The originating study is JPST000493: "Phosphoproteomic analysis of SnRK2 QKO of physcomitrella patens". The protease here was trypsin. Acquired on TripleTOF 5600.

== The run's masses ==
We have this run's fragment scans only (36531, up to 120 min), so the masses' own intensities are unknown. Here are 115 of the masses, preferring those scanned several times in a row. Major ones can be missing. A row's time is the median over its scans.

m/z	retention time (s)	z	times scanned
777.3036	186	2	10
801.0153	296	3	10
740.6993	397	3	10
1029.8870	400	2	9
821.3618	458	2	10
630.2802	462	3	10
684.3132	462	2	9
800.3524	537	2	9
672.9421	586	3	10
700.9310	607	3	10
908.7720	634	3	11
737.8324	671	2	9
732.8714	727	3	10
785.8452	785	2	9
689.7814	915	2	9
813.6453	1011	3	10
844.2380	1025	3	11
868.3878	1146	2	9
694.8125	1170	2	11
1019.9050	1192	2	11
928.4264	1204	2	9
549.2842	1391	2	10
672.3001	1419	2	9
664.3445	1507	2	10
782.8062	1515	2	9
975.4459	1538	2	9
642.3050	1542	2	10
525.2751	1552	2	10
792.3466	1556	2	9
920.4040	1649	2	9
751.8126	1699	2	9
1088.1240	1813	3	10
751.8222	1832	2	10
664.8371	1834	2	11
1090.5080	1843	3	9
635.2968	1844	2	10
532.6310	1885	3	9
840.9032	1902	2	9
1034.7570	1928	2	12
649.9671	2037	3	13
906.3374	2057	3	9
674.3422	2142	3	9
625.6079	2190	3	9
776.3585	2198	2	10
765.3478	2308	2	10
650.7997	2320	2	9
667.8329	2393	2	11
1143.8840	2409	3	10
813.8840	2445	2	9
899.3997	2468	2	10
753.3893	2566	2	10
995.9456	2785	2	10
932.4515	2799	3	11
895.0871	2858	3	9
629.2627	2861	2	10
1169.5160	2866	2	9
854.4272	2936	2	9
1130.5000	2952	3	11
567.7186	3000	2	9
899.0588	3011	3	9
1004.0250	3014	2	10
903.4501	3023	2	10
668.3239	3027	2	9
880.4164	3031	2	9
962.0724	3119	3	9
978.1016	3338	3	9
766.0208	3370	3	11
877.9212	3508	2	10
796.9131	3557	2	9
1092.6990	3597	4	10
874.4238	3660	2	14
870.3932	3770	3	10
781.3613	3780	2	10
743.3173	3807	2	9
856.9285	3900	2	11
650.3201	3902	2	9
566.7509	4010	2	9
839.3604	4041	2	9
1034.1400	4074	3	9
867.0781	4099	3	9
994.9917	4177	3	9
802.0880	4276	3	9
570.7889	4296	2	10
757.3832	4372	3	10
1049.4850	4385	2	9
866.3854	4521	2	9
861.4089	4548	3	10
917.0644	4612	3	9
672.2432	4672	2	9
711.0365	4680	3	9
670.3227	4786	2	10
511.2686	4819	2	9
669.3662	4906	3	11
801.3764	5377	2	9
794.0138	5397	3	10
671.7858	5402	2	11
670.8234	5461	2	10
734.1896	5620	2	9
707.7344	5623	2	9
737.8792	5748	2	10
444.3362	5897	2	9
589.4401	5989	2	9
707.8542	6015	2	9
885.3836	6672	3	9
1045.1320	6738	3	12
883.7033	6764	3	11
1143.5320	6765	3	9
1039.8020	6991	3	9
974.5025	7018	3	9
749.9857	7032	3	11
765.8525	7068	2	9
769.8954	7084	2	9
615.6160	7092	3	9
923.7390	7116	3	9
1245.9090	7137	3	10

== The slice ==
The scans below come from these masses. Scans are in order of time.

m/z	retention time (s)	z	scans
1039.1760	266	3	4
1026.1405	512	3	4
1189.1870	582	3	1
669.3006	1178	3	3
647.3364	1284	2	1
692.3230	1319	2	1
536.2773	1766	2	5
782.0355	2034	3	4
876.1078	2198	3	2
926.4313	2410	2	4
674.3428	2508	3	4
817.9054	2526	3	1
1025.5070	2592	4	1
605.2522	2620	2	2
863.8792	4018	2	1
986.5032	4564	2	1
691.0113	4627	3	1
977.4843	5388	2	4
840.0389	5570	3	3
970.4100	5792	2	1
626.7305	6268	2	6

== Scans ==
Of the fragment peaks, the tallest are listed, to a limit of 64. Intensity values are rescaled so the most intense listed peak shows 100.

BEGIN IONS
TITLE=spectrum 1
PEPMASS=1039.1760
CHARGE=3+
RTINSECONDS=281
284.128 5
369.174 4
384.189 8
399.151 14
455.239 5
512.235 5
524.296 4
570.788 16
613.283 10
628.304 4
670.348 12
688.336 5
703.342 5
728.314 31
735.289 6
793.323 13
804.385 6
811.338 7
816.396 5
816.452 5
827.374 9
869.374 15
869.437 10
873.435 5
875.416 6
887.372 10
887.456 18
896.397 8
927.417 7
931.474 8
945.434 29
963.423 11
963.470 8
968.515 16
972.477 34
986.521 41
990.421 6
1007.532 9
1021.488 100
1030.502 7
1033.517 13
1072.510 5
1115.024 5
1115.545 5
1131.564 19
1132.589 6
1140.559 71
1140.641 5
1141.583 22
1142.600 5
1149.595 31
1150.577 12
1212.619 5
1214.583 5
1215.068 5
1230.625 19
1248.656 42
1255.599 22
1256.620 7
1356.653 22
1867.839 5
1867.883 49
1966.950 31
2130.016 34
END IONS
Interpretation: EGSITSIQAVYVPADDLTDPAPATTFAHLD
Match confidence: 90%
Could also be: none
Peak annotations: 369.174 b4-18, 384.189 y3, 399.151 int(PADD), 512.235 int(PADDL), 570.788 y11(2+), 613.283 int(PADDLT), 628.304 y12(2+), 670.348 b7-18, 703.342 y6, 804.385 y7, 816.396 b8, 869.437 b9-18, 875.416 y8, 887.456 b9, 968.515 b10-18, 972.477 y9, 986.521 b10, 1033.517 parent-17(3+), 1115.024 y21(2+), 1131.564 b11-18, 1140.559 y11, 1149.595 b11, 1150.577 y22(2+), 1214.583 y23(2+), 1230.625 b12-18, 1248.656 b12, 1255.599 y12, 1356.653 y13, 1867.883 y18, 1966.950 y19, 2130.016 y20

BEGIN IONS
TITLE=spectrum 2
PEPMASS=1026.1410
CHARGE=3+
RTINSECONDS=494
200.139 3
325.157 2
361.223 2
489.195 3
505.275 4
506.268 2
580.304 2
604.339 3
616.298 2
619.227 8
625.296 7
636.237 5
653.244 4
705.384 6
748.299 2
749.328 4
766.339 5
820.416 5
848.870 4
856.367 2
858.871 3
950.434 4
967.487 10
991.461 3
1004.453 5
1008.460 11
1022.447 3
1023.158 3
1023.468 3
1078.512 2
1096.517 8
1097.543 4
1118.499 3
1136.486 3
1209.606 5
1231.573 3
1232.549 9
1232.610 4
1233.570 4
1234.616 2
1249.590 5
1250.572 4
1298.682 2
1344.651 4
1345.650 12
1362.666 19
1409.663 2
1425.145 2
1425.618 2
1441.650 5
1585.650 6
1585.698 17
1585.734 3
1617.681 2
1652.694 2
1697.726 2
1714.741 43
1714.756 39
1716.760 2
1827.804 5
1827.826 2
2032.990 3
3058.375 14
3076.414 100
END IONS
Interpretation: QVDYM[+15.9949]IQQNLIPC[+305.0682]IEFDTVGSVSR
Match confidence: 90%
Could also be: none
Peak annotations: 200.139 a2, 325.157 b3-18, 361.223 y3, 489.195 b4-17, 505.275 y5, 604.339 y6, 636.237 b5-17, 705.384 y7, 749.328 b6-17, 766.339 b6, 820.416 y8, 848.870 y13-18(2+), 950.434 y22(3+), 967.487 y9, 1004.453 b8-18, 1022.447 b8, 1078.512 y10-18, 1096.517 y10, 1118.499 b9-18, 1136.486 b9, 1209.606 y11, 1231.573 b10-18, 1232.549 b10-17, 1249.590 b10, 1344.651 b11-18, 1345.650 b11-17, 1362.666 b11, 1425.145 y22(2+), 1617.681 y12, 1697.726 y13-17, 1714.741 y13, 1827.826 y14, 3076.414 parent

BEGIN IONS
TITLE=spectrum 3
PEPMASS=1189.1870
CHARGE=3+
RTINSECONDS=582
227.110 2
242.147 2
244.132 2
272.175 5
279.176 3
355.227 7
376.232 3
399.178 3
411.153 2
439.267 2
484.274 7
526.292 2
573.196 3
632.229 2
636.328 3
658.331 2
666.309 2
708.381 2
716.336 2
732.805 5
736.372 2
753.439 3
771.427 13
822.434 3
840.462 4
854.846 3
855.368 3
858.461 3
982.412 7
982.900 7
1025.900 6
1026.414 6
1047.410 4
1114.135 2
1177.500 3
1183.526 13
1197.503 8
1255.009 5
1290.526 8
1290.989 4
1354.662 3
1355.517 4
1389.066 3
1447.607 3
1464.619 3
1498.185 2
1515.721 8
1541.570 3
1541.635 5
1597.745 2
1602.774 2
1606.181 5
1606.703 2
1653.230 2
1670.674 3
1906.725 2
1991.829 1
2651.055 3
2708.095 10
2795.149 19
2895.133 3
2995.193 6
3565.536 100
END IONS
Interpretation: LLQESTVSGAADNQTSPSAEDGTC[+57.0215]Y[+79.9663]ETSARSPR
Match confidence: 60%
Could also be: LLQESTVSGAADNQTSPSAEDGTC[+57.0215]YETSARS[+79.9663]PR, 30%
Peak annotations (first sequence): 244.132 int(VSG), 272.175 y2, 355.227 b3, 484.274 b4, 732.805 y12(2+), 771.427 b7, 840.462 b8-18, 854.846 y14(2+), 858.461 b8, 982.412 y17(2+), 1025.900 y18(2+), 1183.526 parent-17(3+), 1197.503 y21(2+), 1255.009 y22(2+), 1290.526 y23(2+), 1389.066 y26-18(2+), 1447.607 y27(2+), 1464.619 y12, 1515.721 b15, 1541.635 y29(2+), 1602.774 b16, 1606.181 y30(2+), 2651.055 y24, 2708.095 y25, 2795.149 y26, 2995.193 y28

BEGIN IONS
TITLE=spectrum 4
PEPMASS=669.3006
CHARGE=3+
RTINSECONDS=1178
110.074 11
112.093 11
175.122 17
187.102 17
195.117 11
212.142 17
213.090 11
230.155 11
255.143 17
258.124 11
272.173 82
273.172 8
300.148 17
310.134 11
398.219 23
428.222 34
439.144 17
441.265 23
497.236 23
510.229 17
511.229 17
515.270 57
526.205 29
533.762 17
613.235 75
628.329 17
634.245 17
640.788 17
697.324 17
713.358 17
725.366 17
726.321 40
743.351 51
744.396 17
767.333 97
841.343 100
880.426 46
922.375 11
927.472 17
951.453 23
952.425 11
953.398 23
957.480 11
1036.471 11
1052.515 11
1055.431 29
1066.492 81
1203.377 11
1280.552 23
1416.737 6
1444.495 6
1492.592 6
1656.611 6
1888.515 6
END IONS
Interpretation: IGDHSQELADVDLSSS[+79.9663]PR
Match confidence: 95%
Could also be: IGDHSQELADVDLSS[+79.9663]SPR, 5%
Peak annotations (first sequence): 110.074 imm(H), 175.122 y1, 255.143 y2-17, 272.173 y2, 428.222 y4-98, 510.229 b5, 526.205 y4, 613.235 y5, 628.329 y6-98, 640.788 b12(2+), 697.324 b13(2+), 726.321 y6, 743.351 y14-98(2+), 767.333 b7, 841.343 y7, 880.426 b8, 951.453 b9, 957.480 y9-98, 1055.431 y9, 1066.492 b10, 1280.552 b12

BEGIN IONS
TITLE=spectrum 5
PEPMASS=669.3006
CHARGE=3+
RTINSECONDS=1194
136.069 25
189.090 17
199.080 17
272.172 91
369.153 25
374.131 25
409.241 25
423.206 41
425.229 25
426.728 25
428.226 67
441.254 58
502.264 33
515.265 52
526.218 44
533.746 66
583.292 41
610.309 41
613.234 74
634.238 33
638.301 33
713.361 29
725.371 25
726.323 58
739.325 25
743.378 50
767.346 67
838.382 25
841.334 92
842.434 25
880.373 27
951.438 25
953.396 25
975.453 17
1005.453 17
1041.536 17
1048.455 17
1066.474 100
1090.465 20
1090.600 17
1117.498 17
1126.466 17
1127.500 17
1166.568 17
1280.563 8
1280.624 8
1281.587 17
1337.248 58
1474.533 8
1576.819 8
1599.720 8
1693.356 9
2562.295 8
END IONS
The same precursor as scan 4 and at about the same time. Shared peaks include that scan's b7, b9, b10, b12, y2, y5, y6 and y7.
Interpretation: IGDHSQELADVDLSSS[+79.9663]PR
Match confidence: 95%
Could also be: none
Peak annotations: 272.172 y2, 423.206 b4, 428.226 y4-98, 515.265 y5-98, 533.746 b10(2+), 613.234 y5, 638.301 b6, 726.323 y6, 743.378 y7-98, 767.346 b7, 841.334 y7, 842.434 y8-98, 951.438 b9, 1048.455 b10-18, 1066.474 b10, 1126.466 y10, 1280.563 b12

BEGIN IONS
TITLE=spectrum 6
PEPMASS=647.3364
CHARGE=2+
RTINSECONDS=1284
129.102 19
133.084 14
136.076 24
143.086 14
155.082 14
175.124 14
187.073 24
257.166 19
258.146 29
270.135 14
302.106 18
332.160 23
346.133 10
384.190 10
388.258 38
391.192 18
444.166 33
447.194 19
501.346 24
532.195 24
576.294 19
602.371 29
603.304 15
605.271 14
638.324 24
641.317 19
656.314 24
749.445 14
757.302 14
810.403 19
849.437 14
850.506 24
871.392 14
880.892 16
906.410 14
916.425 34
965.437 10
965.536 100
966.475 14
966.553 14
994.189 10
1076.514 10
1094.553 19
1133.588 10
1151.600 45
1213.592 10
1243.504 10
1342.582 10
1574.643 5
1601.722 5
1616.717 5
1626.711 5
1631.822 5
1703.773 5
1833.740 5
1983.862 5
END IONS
Interpretation: AAGEDTFTIIQK
Match confidence: 99%
Could also be: none
Peak annotations: 129.102 y1-18, 258.146 y2-17, 388.258 y3, 444.166 b5, 501.346 y4, 576.294 y10(2+), 603.304 y11-17(2+), 638.324 parent-18(2+), 749.445 y6, 850.506 y7, 906.410 b9, 965.536 y8, 1094.553 y9, 1133.588 y10-18, 1151.600 y10

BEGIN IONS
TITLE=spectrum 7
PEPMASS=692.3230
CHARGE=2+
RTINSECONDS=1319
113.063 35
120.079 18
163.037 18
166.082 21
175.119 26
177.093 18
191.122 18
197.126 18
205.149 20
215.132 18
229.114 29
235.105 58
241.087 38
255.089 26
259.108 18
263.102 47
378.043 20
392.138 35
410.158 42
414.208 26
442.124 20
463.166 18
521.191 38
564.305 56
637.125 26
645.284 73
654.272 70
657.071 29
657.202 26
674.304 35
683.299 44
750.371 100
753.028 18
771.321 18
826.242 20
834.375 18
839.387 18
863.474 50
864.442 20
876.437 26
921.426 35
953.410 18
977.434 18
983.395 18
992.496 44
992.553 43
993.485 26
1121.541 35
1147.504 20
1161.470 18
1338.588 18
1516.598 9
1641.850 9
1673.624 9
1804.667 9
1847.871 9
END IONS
Interpretation: DFEQ[+0.9840]IADFLER
Match confidence: 90%
Could also be: none
Peak annotations: 120.079 imm(F), 175.119 y1, 235.105 a2, 263.102 b2, 392.138 b3, 521.191 b4, 564.305 y4, 750.371 y6, 863.474 y7, 992.496 y8, 1121.541 y9

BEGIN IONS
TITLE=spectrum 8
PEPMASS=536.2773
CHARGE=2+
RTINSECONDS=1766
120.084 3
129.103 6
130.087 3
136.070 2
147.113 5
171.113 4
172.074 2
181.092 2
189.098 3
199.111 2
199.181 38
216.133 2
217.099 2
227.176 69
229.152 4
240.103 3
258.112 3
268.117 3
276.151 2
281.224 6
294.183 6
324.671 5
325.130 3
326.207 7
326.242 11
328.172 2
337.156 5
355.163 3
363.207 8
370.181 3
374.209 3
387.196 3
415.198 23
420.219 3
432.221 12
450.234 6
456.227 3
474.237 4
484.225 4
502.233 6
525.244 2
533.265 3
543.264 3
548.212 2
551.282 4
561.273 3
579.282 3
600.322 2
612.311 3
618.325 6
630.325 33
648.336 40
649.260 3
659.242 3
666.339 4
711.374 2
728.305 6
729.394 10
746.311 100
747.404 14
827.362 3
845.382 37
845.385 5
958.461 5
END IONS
Interpretation: ILVPTSS[+79.9663]FK
Match confidence: 70%
Could also be: ILVPTS[+79.9663]SFK, 25%
Peak annotations (first sequence): 129.103 y1-18, 130.087 y1-17, 147.113 y1, 199.181 a2, 227.176 b2, 294.183 y2, 324.671 y6-98(2+), 325.130 y5(2+), 326.242 b3, 363.207 y3-98, 374.209 y7-98(2+), 450.234 y4-98, 548.212 y4, 551.282 y5-98, 648.336 y6-98, 649.260 y5, 728.305 y6-18, 746.311 y6, 747.404 y7-98, 827.362 y7-18, 845.382 y7, 958.461 y8

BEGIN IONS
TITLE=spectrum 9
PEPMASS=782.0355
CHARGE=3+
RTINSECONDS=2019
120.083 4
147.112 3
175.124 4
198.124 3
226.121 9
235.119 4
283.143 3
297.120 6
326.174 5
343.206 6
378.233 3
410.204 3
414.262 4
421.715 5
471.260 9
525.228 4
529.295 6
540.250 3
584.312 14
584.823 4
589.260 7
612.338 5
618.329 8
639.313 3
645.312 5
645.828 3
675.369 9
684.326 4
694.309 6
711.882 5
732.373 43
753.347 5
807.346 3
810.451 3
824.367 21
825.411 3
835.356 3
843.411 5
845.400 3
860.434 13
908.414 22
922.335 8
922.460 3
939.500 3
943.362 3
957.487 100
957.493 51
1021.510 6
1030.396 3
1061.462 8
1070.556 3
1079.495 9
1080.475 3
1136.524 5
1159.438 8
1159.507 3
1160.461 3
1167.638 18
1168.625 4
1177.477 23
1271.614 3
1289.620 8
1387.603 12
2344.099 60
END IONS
Interpretation: FS[+79.9663]PHTNSAPSAPLPQGGFGAPAR
Match confidence: 50%
Could also be: FSPHTNS[+79.9663]APSAPLPQGGFGAPAR, 25%; FSPHT[+79.9663]NSAPSAPLPQGGFGAPAR, 10%
Peak annotations (first sequence): 120.083 imm(F), 235.119 int(PH), 326.174 y3-17, 343.206 y3, 471.260 y5, 540.250 b11-98(2+), 584.312 y12(2+), 618.329 y6, 645.312 b13-98(2+), 675.369 y7, 694.309 b13(2+), 711.882 y15(2+), 732.373 y8, 824.367 b8-98, 835.356 b16(2+), 843.411 y9-17, 860.434 y9, 922.335 b8, 957.487 y10, 1070.556 y11, 1079.495 b11-98, 1159.438 b11-18, 1160.461 b11-17, 1167.638 y12, 1177.477 b11, 1289.620 b13-98, 1387.603 b13

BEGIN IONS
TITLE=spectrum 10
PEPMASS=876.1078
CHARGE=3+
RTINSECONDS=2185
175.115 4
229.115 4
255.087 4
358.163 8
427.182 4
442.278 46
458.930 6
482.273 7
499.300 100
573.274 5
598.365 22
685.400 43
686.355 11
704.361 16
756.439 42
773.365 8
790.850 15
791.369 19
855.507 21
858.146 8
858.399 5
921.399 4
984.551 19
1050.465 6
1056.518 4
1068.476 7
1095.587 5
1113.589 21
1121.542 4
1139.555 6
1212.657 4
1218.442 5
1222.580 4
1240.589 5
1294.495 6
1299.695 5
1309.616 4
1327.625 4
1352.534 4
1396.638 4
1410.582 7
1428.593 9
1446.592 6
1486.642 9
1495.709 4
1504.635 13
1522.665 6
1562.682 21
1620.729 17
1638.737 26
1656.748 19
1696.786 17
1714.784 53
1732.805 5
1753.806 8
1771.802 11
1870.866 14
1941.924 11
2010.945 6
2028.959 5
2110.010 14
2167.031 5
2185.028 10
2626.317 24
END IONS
Interpretation: ATQALLS[+79.9663]SSSITSSVENARQILGGR
Match confidence: 15%
Could also be: ATQALLSSS[+79.9663]SITSSVENARQILGGR, 10%; ATQALLSS[+79.9663]SSITSSVENARQILGGR, 10%; ATQALLSSSS[+79.9663]ITSSVENARQILGGR, 5%; none of these, 60%
Peak annotations (first sequence): 175.115 y1, 598.365 b6, 921.399 b9-18, 984.551 y9, 1056.518 b20(2+), 1095.587 y10-18, 1121.542 b11-18, 1139.555 b11, 1212.657 y11, 1222.580 b12-18, 1240.589 b12, 1299.695 y12, 1309.616 b13-18, 1327.625 b13, 1396.638 b14-18, 1495.709 b15-18, 2010.945 y19-18, 2028.959 y19, 2626.317 parent

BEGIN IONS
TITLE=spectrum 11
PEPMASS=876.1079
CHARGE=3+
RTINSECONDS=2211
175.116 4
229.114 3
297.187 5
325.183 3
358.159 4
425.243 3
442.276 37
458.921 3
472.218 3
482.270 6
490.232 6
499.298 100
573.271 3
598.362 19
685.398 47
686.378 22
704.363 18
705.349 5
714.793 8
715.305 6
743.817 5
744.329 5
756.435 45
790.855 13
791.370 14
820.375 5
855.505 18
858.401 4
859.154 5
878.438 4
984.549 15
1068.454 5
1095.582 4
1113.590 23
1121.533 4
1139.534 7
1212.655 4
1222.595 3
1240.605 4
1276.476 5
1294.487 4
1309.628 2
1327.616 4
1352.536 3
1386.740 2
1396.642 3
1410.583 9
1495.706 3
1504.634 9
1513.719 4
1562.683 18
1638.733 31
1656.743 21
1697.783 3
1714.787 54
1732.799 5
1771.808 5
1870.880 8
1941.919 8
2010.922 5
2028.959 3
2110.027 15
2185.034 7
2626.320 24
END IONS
Interpretation: ATQALLS[+79.9663]SSSITSSVENARQILGGR
Match confidence: 30%
Could also be: ATQALLSS[+79.9663]SSITSSVENARQILGGR, 20%; ATQALLSSS[+79.9663]SITSSVENARQILGGR, 20%; ATQALLSSSS[+79.9663]ITSSVENARQILGGR, 10%; none of these, 20%
Peak annotations (first sequence): 175.116 y1, 598.362 b6, 1095.582 y10-18, 1113.590 y10, 1121.533 b11-18, 1139.534 b11, 1222.595 b12-18, 1240.605 b12, 1309.628 b13-18, 1327.616 b13, 1386.740 y13, 1396.642 b14-18, 1495.706 b15-18, 1513.719 b15, 2010.922 y19-18, 2028.959 y19, 2626.320 parent

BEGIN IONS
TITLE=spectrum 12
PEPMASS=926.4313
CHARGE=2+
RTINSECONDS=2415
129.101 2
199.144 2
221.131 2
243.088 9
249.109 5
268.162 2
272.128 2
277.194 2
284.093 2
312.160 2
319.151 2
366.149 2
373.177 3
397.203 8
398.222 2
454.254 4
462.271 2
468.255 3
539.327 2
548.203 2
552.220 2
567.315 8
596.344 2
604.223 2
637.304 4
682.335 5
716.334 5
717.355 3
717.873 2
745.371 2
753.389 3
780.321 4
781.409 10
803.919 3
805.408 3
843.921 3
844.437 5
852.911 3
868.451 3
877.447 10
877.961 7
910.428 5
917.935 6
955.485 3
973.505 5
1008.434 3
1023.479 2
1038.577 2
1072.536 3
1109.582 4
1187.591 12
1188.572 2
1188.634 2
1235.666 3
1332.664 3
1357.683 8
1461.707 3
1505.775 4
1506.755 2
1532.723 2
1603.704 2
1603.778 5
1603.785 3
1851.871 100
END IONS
Interpretation: VVS[+79.9663]EGIDVEKPVEAATE
Match confidence: 99%
Could also be: none
Peak annotations: 199.144 b2, 249.109 y2, 268.162 b3-98, 272.128 int(EAA), 366.149 b3, 373.177 y4-18, 397.203 b4-98, 567.315 b6-98, 682.335 b7-98, 716.334 y7, 717.873 b14-98(2+), 753.389 b15-98(2+), 780.321 b7, 781.409 b8-98, 803.919 b16-98(2+), 844.437 y8, 852.911 b16(2+), 877.447 parent-98(2+), 917.935 parent-17(2+), 955.485 y9-18, 1008.434 b9, 1072.536 y10, 1187.591 y11, 1332.664 b12, 1357.683 y13, 1461.707 b13, 1505.775 b15-98, 1532.723 b14, 1603.778 b15, 1851.871 parent

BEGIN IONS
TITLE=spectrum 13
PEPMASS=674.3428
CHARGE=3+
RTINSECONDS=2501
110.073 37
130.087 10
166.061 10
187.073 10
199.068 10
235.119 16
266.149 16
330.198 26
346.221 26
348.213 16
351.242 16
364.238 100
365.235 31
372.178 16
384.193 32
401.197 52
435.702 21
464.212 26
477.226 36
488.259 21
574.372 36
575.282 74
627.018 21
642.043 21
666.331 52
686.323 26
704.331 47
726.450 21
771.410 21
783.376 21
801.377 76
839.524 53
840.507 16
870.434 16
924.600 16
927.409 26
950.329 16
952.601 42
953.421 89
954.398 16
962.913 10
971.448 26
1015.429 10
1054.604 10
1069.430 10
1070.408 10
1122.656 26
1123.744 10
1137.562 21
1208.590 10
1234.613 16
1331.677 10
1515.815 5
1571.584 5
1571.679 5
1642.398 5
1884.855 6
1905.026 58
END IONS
Interpretation: LIHPIPPAITS[+79.9663]PESSPER
Match confidence: 85%
Could also be: none of these, 15%
Peak annotations: 110.073 imm(H), 235.119 int(HP), 346.221 b3-18, 364.238 b3, 384.193 y3-17, 401.197 y7(2+), 435.702 y8-98(2+), 488.259 y4, 574.372 b5, 575.282 y5, 686.323 y6-18, 704.331 y6, 783.376 y7-18, 801.377 y7, 839.524 b8, 952.601 b9, 971.448 y9-98, 1069.430 y9, 1122.656 b11-98

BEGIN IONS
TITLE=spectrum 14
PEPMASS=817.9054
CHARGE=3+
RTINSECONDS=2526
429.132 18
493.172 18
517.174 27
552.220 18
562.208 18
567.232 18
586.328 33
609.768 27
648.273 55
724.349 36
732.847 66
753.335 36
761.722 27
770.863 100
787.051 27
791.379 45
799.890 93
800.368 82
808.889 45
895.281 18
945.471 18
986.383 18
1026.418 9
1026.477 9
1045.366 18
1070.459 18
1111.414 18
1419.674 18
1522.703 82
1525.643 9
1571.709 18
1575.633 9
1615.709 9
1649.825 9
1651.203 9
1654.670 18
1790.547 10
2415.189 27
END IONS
Interpretation: unidentified

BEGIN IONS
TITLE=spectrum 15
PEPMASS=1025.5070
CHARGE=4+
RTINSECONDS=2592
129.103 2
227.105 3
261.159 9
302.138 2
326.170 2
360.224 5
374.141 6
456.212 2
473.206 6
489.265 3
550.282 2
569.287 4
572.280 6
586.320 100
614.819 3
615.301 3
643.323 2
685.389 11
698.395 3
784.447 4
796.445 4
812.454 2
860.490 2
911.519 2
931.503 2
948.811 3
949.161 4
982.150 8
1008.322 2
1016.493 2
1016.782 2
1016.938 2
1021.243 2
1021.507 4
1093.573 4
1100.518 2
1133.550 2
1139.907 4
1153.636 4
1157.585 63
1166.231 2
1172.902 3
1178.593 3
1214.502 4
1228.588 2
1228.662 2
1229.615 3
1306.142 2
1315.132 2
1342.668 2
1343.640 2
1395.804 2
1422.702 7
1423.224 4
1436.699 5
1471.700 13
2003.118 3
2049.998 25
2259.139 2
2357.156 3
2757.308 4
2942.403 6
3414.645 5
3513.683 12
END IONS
Interpretation: TAETAKPIVLENKPVAGPSVS[+79.9663]GEGGSAENAPEM[+15.9949]VVPEVNK
Match confidence: 75%
Could also be: TAETAKPIVLENKPVAGPS[+79.9663]VSGEGGSAENAPEM[+15.9949]VVPEVNK, 10%; TAETAKPIVLENKPVAGPSVSGEGGS[+79.9663]AENAPEM[+15.9949]VVPEVNK, 10%
Peak annotations (first sequence): 129.103 y1-18, 261.159 y2, 302.138 b3, 326.170 int(VPE), 360.224 y3, 374.141 int(PEM[+15.9949]), 456.212 b5-18, 473.206 int(PEM[+15.9949]V), 489.265 y4, 569.287 y5-17, 586.320 y5, 614.819 y11(2+), 685.389 y6, 698.395 b13(2+), 784.447 y7, 796.445 b15(2+), 812.454 b8, 860.490 b17(2+), 911.519 b9, 931.503 y8, 1021.243 parent-17(4+), 1153.636 b11, 1157.585 y10, 1178.593 b23(2+), 1306.142 b27-17(2+), 1342.668 y12, 1395.804 b13, 1422.702 b30-98(2+), 1471.700 y13, 2003.118 b20, 2049.998 parent(2+), 2757.308 b28, 2942.403 b30, 3414.645 b34, 3513.683 b35

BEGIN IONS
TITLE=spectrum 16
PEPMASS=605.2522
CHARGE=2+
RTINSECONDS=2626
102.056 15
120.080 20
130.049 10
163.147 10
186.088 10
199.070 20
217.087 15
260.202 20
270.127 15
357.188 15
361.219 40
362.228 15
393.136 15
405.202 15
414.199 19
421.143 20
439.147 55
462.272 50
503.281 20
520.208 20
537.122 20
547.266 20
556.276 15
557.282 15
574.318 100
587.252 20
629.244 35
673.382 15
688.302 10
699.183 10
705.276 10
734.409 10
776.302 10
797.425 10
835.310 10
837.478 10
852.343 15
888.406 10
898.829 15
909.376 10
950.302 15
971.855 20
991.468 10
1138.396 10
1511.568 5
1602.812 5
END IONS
Interpretation: [-17.0265]-QES[+79.9663]EVANELK
Match confidence: 85%
Could also be: none of these, 15%
Peak annotations: 102.056 imm(E), 260.202 y2, 414.199 int(EVAN), 439.147 b4-98, 503.281 y4, 537.122 b4, 556.276 parent-98(2+), 557.282 y5-17, 574.318 y5, 673.382 y6, 852.343 b8-98, 950.302 b8

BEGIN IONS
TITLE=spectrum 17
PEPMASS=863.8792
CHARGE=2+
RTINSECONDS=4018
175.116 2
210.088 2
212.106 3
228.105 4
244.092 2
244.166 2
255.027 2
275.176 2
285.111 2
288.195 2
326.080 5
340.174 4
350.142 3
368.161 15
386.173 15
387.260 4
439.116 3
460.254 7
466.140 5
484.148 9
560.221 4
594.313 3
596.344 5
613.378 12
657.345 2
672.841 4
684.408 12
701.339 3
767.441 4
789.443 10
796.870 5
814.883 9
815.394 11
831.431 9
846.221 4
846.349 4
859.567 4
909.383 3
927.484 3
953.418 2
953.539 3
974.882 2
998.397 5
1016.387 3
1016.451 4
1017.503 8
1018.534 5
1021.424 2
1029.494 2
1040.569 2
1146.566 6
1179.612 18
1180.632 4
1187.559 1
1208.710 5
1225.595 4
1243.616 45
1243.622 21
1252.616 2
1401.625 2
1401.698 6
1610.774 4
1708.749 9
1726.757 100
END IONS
Interpretation: S[+79.9663]SAGTPEWM[+15.9949]APEVLR
Match confidence: 70%
Could also be: SS[+79.9663]AGTPEWM[+15.9949]APEVLR, 30%
Peak annotations (first sequence): 175.116 y1, 326.080 b3, 386.173 b5-98, 466.140 b5-18, 484.148 b5, 560.221 int(PEWM[+15.9949]), 596.344 y5-17, 613.378 y5, 672.841 y11(2+), 684.408 y6, 701.339 y12(2+), 767.441 y7-64, 814.883 parent-98(2+), 831.431 y7, 1017.503 y8, 1146.566 y9, 1225.595 y10-18, 1243.616 y10, 1401.698 y12, 1726.757 parent

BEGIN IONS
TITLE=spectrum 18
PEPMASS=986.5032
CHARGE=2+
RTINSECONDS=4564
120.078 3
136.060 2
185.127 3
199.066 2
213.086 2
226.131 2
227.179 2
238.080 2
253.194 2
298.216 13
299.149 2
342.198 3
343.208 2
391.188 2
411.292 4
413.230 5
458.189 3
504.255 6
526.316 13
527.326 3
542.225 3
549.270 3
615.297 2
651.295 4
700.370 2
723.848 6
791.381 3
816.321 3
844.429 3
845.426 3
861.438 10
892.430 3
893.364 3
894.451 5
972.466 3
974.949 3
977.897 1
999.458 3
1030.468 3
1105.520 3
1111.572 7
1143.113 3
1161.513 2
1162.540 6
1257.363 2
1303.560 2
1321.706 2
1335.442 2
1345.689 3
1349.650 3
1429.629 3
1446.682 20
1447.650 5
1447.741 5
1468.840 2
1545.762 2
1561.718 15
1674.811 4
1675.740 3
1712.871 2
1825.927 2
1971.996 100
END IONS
Interpretation: LAIIDPTSGDQPLFNQDK
Match confidence: 85%
Could also be: none of these, 15%
Peak annotations: 120.078 imm(F), 185.127 b2, 298.216 b3, 411.292 b4, 458.189 int(PTSGD), 526.316 b5, 723.848 y13(2+), 844.429 y7-17, 861.438 y7, 894.451 y16(2+), 972.466 y8-17, 1111.572 b11, 1321.706 b13, 1349.650 y12, 1446.682 y13, 1561.718 y14, 1674.811 y15, 1825.927 b17

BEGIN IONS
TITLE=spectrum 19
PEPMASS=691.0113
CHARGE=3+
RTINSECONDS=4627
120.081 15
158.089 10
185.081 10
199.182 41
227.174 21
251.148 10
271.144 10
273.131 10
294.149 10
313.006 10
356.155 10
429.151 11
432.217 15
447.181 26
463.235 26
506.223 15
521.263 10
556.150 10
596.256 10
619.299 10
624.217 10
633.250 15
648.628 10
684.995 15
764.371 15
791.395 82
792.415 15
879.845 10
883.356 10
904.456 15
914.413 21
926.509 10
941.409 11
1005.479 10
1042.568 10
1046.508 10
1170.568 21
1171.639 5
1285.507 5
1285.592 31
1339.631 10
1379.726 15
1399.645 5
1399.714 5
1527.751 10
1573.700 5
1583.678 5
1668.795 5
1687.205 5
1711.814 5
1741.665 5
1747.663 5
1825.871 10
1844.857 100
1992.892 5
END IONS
Interpretation: ILSTEEIDEHLTAISERD
Match confidence: 98%
Could also be: none
Peak annotations: 199.182 a2, 227.174 b2, 251.148 int(HL), 506.223 y4, 521.263 y9(2+), 619.299 y5, 684.995 parent-18(3+), 764.371 y13(2+), 791.395 y7, 904.456 y8, 914.413 y16-17(2+), 1170.568 y10, 1285.592 y11, 1527.751 y13, 1844.857 y16

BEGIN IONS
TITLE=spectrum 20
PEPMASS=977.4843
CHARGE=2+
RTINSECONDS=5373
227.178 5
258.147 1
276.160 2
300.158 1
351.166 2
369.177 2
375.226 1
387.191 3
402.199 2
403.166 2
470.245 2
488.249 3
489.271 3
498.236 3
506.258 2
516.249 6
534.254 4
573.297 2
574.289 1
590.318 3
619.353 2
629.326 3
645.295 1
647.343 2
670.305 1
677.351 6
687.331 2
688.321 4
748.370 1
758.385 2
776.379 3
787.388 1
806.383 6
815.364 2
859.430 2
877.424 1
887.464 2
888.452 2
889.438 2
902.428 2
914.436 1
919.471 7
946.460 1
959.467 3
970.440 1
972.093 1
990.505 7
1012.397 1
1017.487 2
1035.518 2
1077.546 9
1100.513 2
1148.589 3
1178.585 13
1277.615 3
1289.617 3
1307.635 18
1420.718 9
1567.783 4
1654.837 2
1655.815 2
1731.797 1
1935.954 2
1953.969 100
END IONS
Interpretation: EGLSFIETSALESTNVEK
Match confidence: 99%
Could also be: none
Peak annotations: 258.147 y2-18, 276.160 y2, 300.158 b3, 369.177 b4-18, 375.226 y3, 387.191 b4, 402.199 int(STNV), 489.271 y4, 516.249 b5-18, 534.254 b5, 573.297 y5-17, 590.318 y5, 629.326 b6-18, 647.343 b6, 677.351 y6, 758.385 b7-18, 776.379 b7, 806.383 y7, 859.430 b8-18, 877.424 b8, 919.471 y8, 946.460 b9-18, 990.505 y9, 1017.487 b10-18, 1035.518 b10, 1077.546 y10, 1148.589 b11, 1178.585 y11, 1277.615 b12, 1289.617 y12-18, 1307.635 y12, 1420.718 y13, 1567.783 y14, 1654.837 y15, 1953.969 parent

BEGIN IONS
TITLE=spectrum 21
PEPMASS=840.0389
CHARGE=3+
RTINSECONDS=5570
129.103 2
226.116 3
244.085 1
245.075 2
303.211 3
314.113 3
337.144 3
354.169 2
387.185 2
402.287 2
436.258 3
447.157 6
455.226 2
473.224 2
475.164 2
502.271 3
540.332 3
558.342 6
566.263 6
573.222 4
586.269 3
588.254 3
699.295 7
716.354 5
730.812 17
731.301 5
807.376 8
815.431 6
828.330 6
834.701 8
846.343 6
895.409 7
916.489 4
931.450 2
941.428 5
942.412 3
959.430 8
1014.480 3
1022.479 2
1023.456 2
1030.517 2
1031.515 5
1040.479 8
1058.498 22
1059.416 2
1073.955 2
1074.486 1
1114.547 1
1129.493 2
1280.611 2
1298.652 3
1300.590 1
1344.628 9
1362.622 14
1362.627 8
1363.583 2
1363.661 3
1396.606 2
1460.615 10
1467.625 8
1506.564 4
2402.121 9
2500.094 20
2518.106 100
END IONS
Interpretation: ENKTEDEIVPSM[+15.9949]DTQES[+79.9663]SVKR
Match confidence: 50%
Could also be: ENKTEDEIVPSM[+15.9949]DTQESS[+79.9663]VKR, 45%
Peak annotations (first sequence): 303.211 y2, 402.287 y3, 447.157 int(PSM[+15.9949]D), 455.226 b4-18, 558.342 y5-98, 699.295 b6-18, 730.812 y12(2+), 807.376 parent-98(3+), 815.431 y7-98, 828.330 b7-18, 846.343 b7, 895.409 y7-18, 916.489 y8-98, 941.428 b8-18, 942.412 b8-17, 959.430 b8, 1014.480 y8, 1023.456 y17(2+), 1031.515 y9-98, 1040.479 b9-18, 1058.498 b9, 1073.955 y18(2+), 1129.493 y9, 1362.627 y12-98, 1460.615 y12, 2518.106 parent

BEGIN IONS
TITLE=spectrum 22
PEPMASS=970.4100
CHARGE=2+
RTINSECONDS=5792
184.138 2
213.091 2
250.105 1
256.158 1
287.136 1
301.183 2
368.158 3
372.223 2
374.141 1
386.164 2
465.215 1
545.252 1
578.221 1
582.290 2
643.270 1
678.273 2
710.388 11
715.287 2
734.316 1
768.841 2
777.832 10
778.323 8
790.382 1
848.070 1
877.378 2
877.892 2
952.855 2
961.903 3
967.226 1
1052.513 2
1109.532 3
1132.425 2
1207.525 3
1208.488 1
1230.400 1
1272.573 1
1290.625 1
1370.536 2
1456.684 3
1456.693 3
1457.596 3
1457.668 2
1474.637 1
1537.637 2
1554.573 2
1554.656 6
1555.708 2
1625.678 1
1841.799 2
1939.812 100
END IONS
Interpretation: GEGAAPSYGGTDS[+79.9663]PPSGAGPK
Match confidence: 95%
Could also be: none
Peak annotations: 301.183 y3, 368.158 b5-18, 372.223 y4, 386.164 b5, 465.215 b6-18, 710.388 y8, 777.832 y16(2+), 877.378 y9, 961.903 parent-17(2+), 1052.513 y12-98, 1109.532 y13-98, 1272.573 y14-98, 1370.536 y14, 1456.684 y16-98, 1457.596 y15, 1537.637 y16-17, 1554.656 y16, 1625.678 y17, 1939.812 parent

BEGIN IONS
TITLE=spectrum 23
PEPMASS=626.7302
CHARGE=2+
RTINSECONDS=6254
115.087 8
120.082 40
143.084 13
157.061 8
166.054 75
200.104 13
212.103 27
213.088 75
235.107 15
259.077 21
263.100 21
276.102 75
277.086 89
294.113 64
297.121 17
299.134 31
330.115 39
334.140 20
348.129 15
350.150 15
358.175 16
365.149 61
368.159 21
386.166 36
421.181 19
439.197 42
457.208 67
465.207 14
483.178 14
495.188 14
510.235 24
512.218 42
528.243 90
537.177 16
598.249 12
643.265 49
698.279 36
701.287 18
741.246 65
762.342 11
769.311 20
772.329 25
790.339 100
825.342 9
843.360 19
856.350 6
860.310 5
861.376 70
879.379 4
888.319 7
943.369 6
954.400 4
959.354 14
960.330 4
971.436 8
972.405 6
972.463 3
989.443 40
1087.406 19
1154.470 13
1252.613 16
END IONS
Interpretation: AAS[+79.9663]SSAADFAQM[+15.9949]
Match confidence: 70%
Could also be: AASS[+79.9663]SAADFAQM[+15.9949], 25%
Peak annotations (first sequence): 115.087 a2, 120.082 imm(F), 143.084 b2, 166.054 y1, 200.104 int(AQ), 212.103 b3-98, 276.102 y2-18, 277.086 y2-17, 294.113 y2, 299.134 b4-98, 334.140 int(ADF), 348.129 y3-17, 365.149 y3, 386.166 b5-98, 457.208 b6-98, 495.188 y4-17, 512.218 y4, 528.243 b7-98, 537.177 b6-18, 643.265 b8-98, 698.279 y6, 741.246 b8, 769.311 y7, 790.339 b9-98, 856.350 y8, 861.376 b10-98, 888.319 b9, 943.369 y9, 959.354 b10, 989.443 b11-98, 1087.406 b11

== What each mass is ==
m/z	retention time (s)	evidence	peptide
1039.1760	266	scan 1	EGSITSIQAVYVPADDLTDPAPATTFAHLD
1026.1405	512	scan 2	QVDYM[+15.9949]IQQNLIPC[+305.0682]IEFDTVGSVSR
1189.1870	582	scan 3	LLQESTVSGAADNQTSPSAEDGTC[+57.0215]Y[+79.9663]ETSARSPR (site uncertain)
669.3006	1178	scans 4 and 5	IGDHSQELADVDLSSS[+79.9663]PR
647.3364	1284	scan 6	AAGEDTFTIIQK
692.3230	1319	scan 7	DFEQ[+0.9840]IADFLER
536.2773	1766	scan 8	ILVPTSS[+79.9663]FK (site uncertain)
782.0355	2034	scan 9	FS[+79.9663]PHTNSAPSAPLPQGGFGAPAR (site uncertain)
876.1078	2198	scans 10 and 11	ATQALLS[+79.9663]SSSITSSVENARQILGGR (only a guess)
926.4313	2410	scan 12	VVS[+79.9663]EGIDVEKPVEAATE
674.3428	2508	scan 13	LIHPIPPAITS[+79.9663]PESSPER
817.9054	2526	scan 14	not assigned
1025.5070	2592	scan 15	TAETAKPIVLENKPVAGPSVS[+79.9663]GEGGSAENAPEM[+15.9949]VVPEVNK (site uncertain)
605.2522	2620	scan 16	[-17.0265]-QES[+79.9663]EVANELK
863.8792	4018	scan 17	S[+79.9663]SAGTPEWM[+15.9949]APEVLR (site uncertain)
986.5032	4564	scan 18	LAIIDPTSGDQPLFNQDK
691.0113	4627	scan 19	ILSTEEIDEHLTAISERD
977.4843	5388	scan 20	EGLSFIETSALESTNVEK
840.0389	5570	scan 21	ENKTEDEIVPSM[+15.9949]DTQES[+79.9663]SVKR (site uncertain)
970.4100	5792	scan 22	GEGAAPSYGGTDS[+79.9663]PPSGAGPK
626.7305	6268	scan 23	AAS[+79.9663]SSAADFAQM[+15.9949] (site uncertain)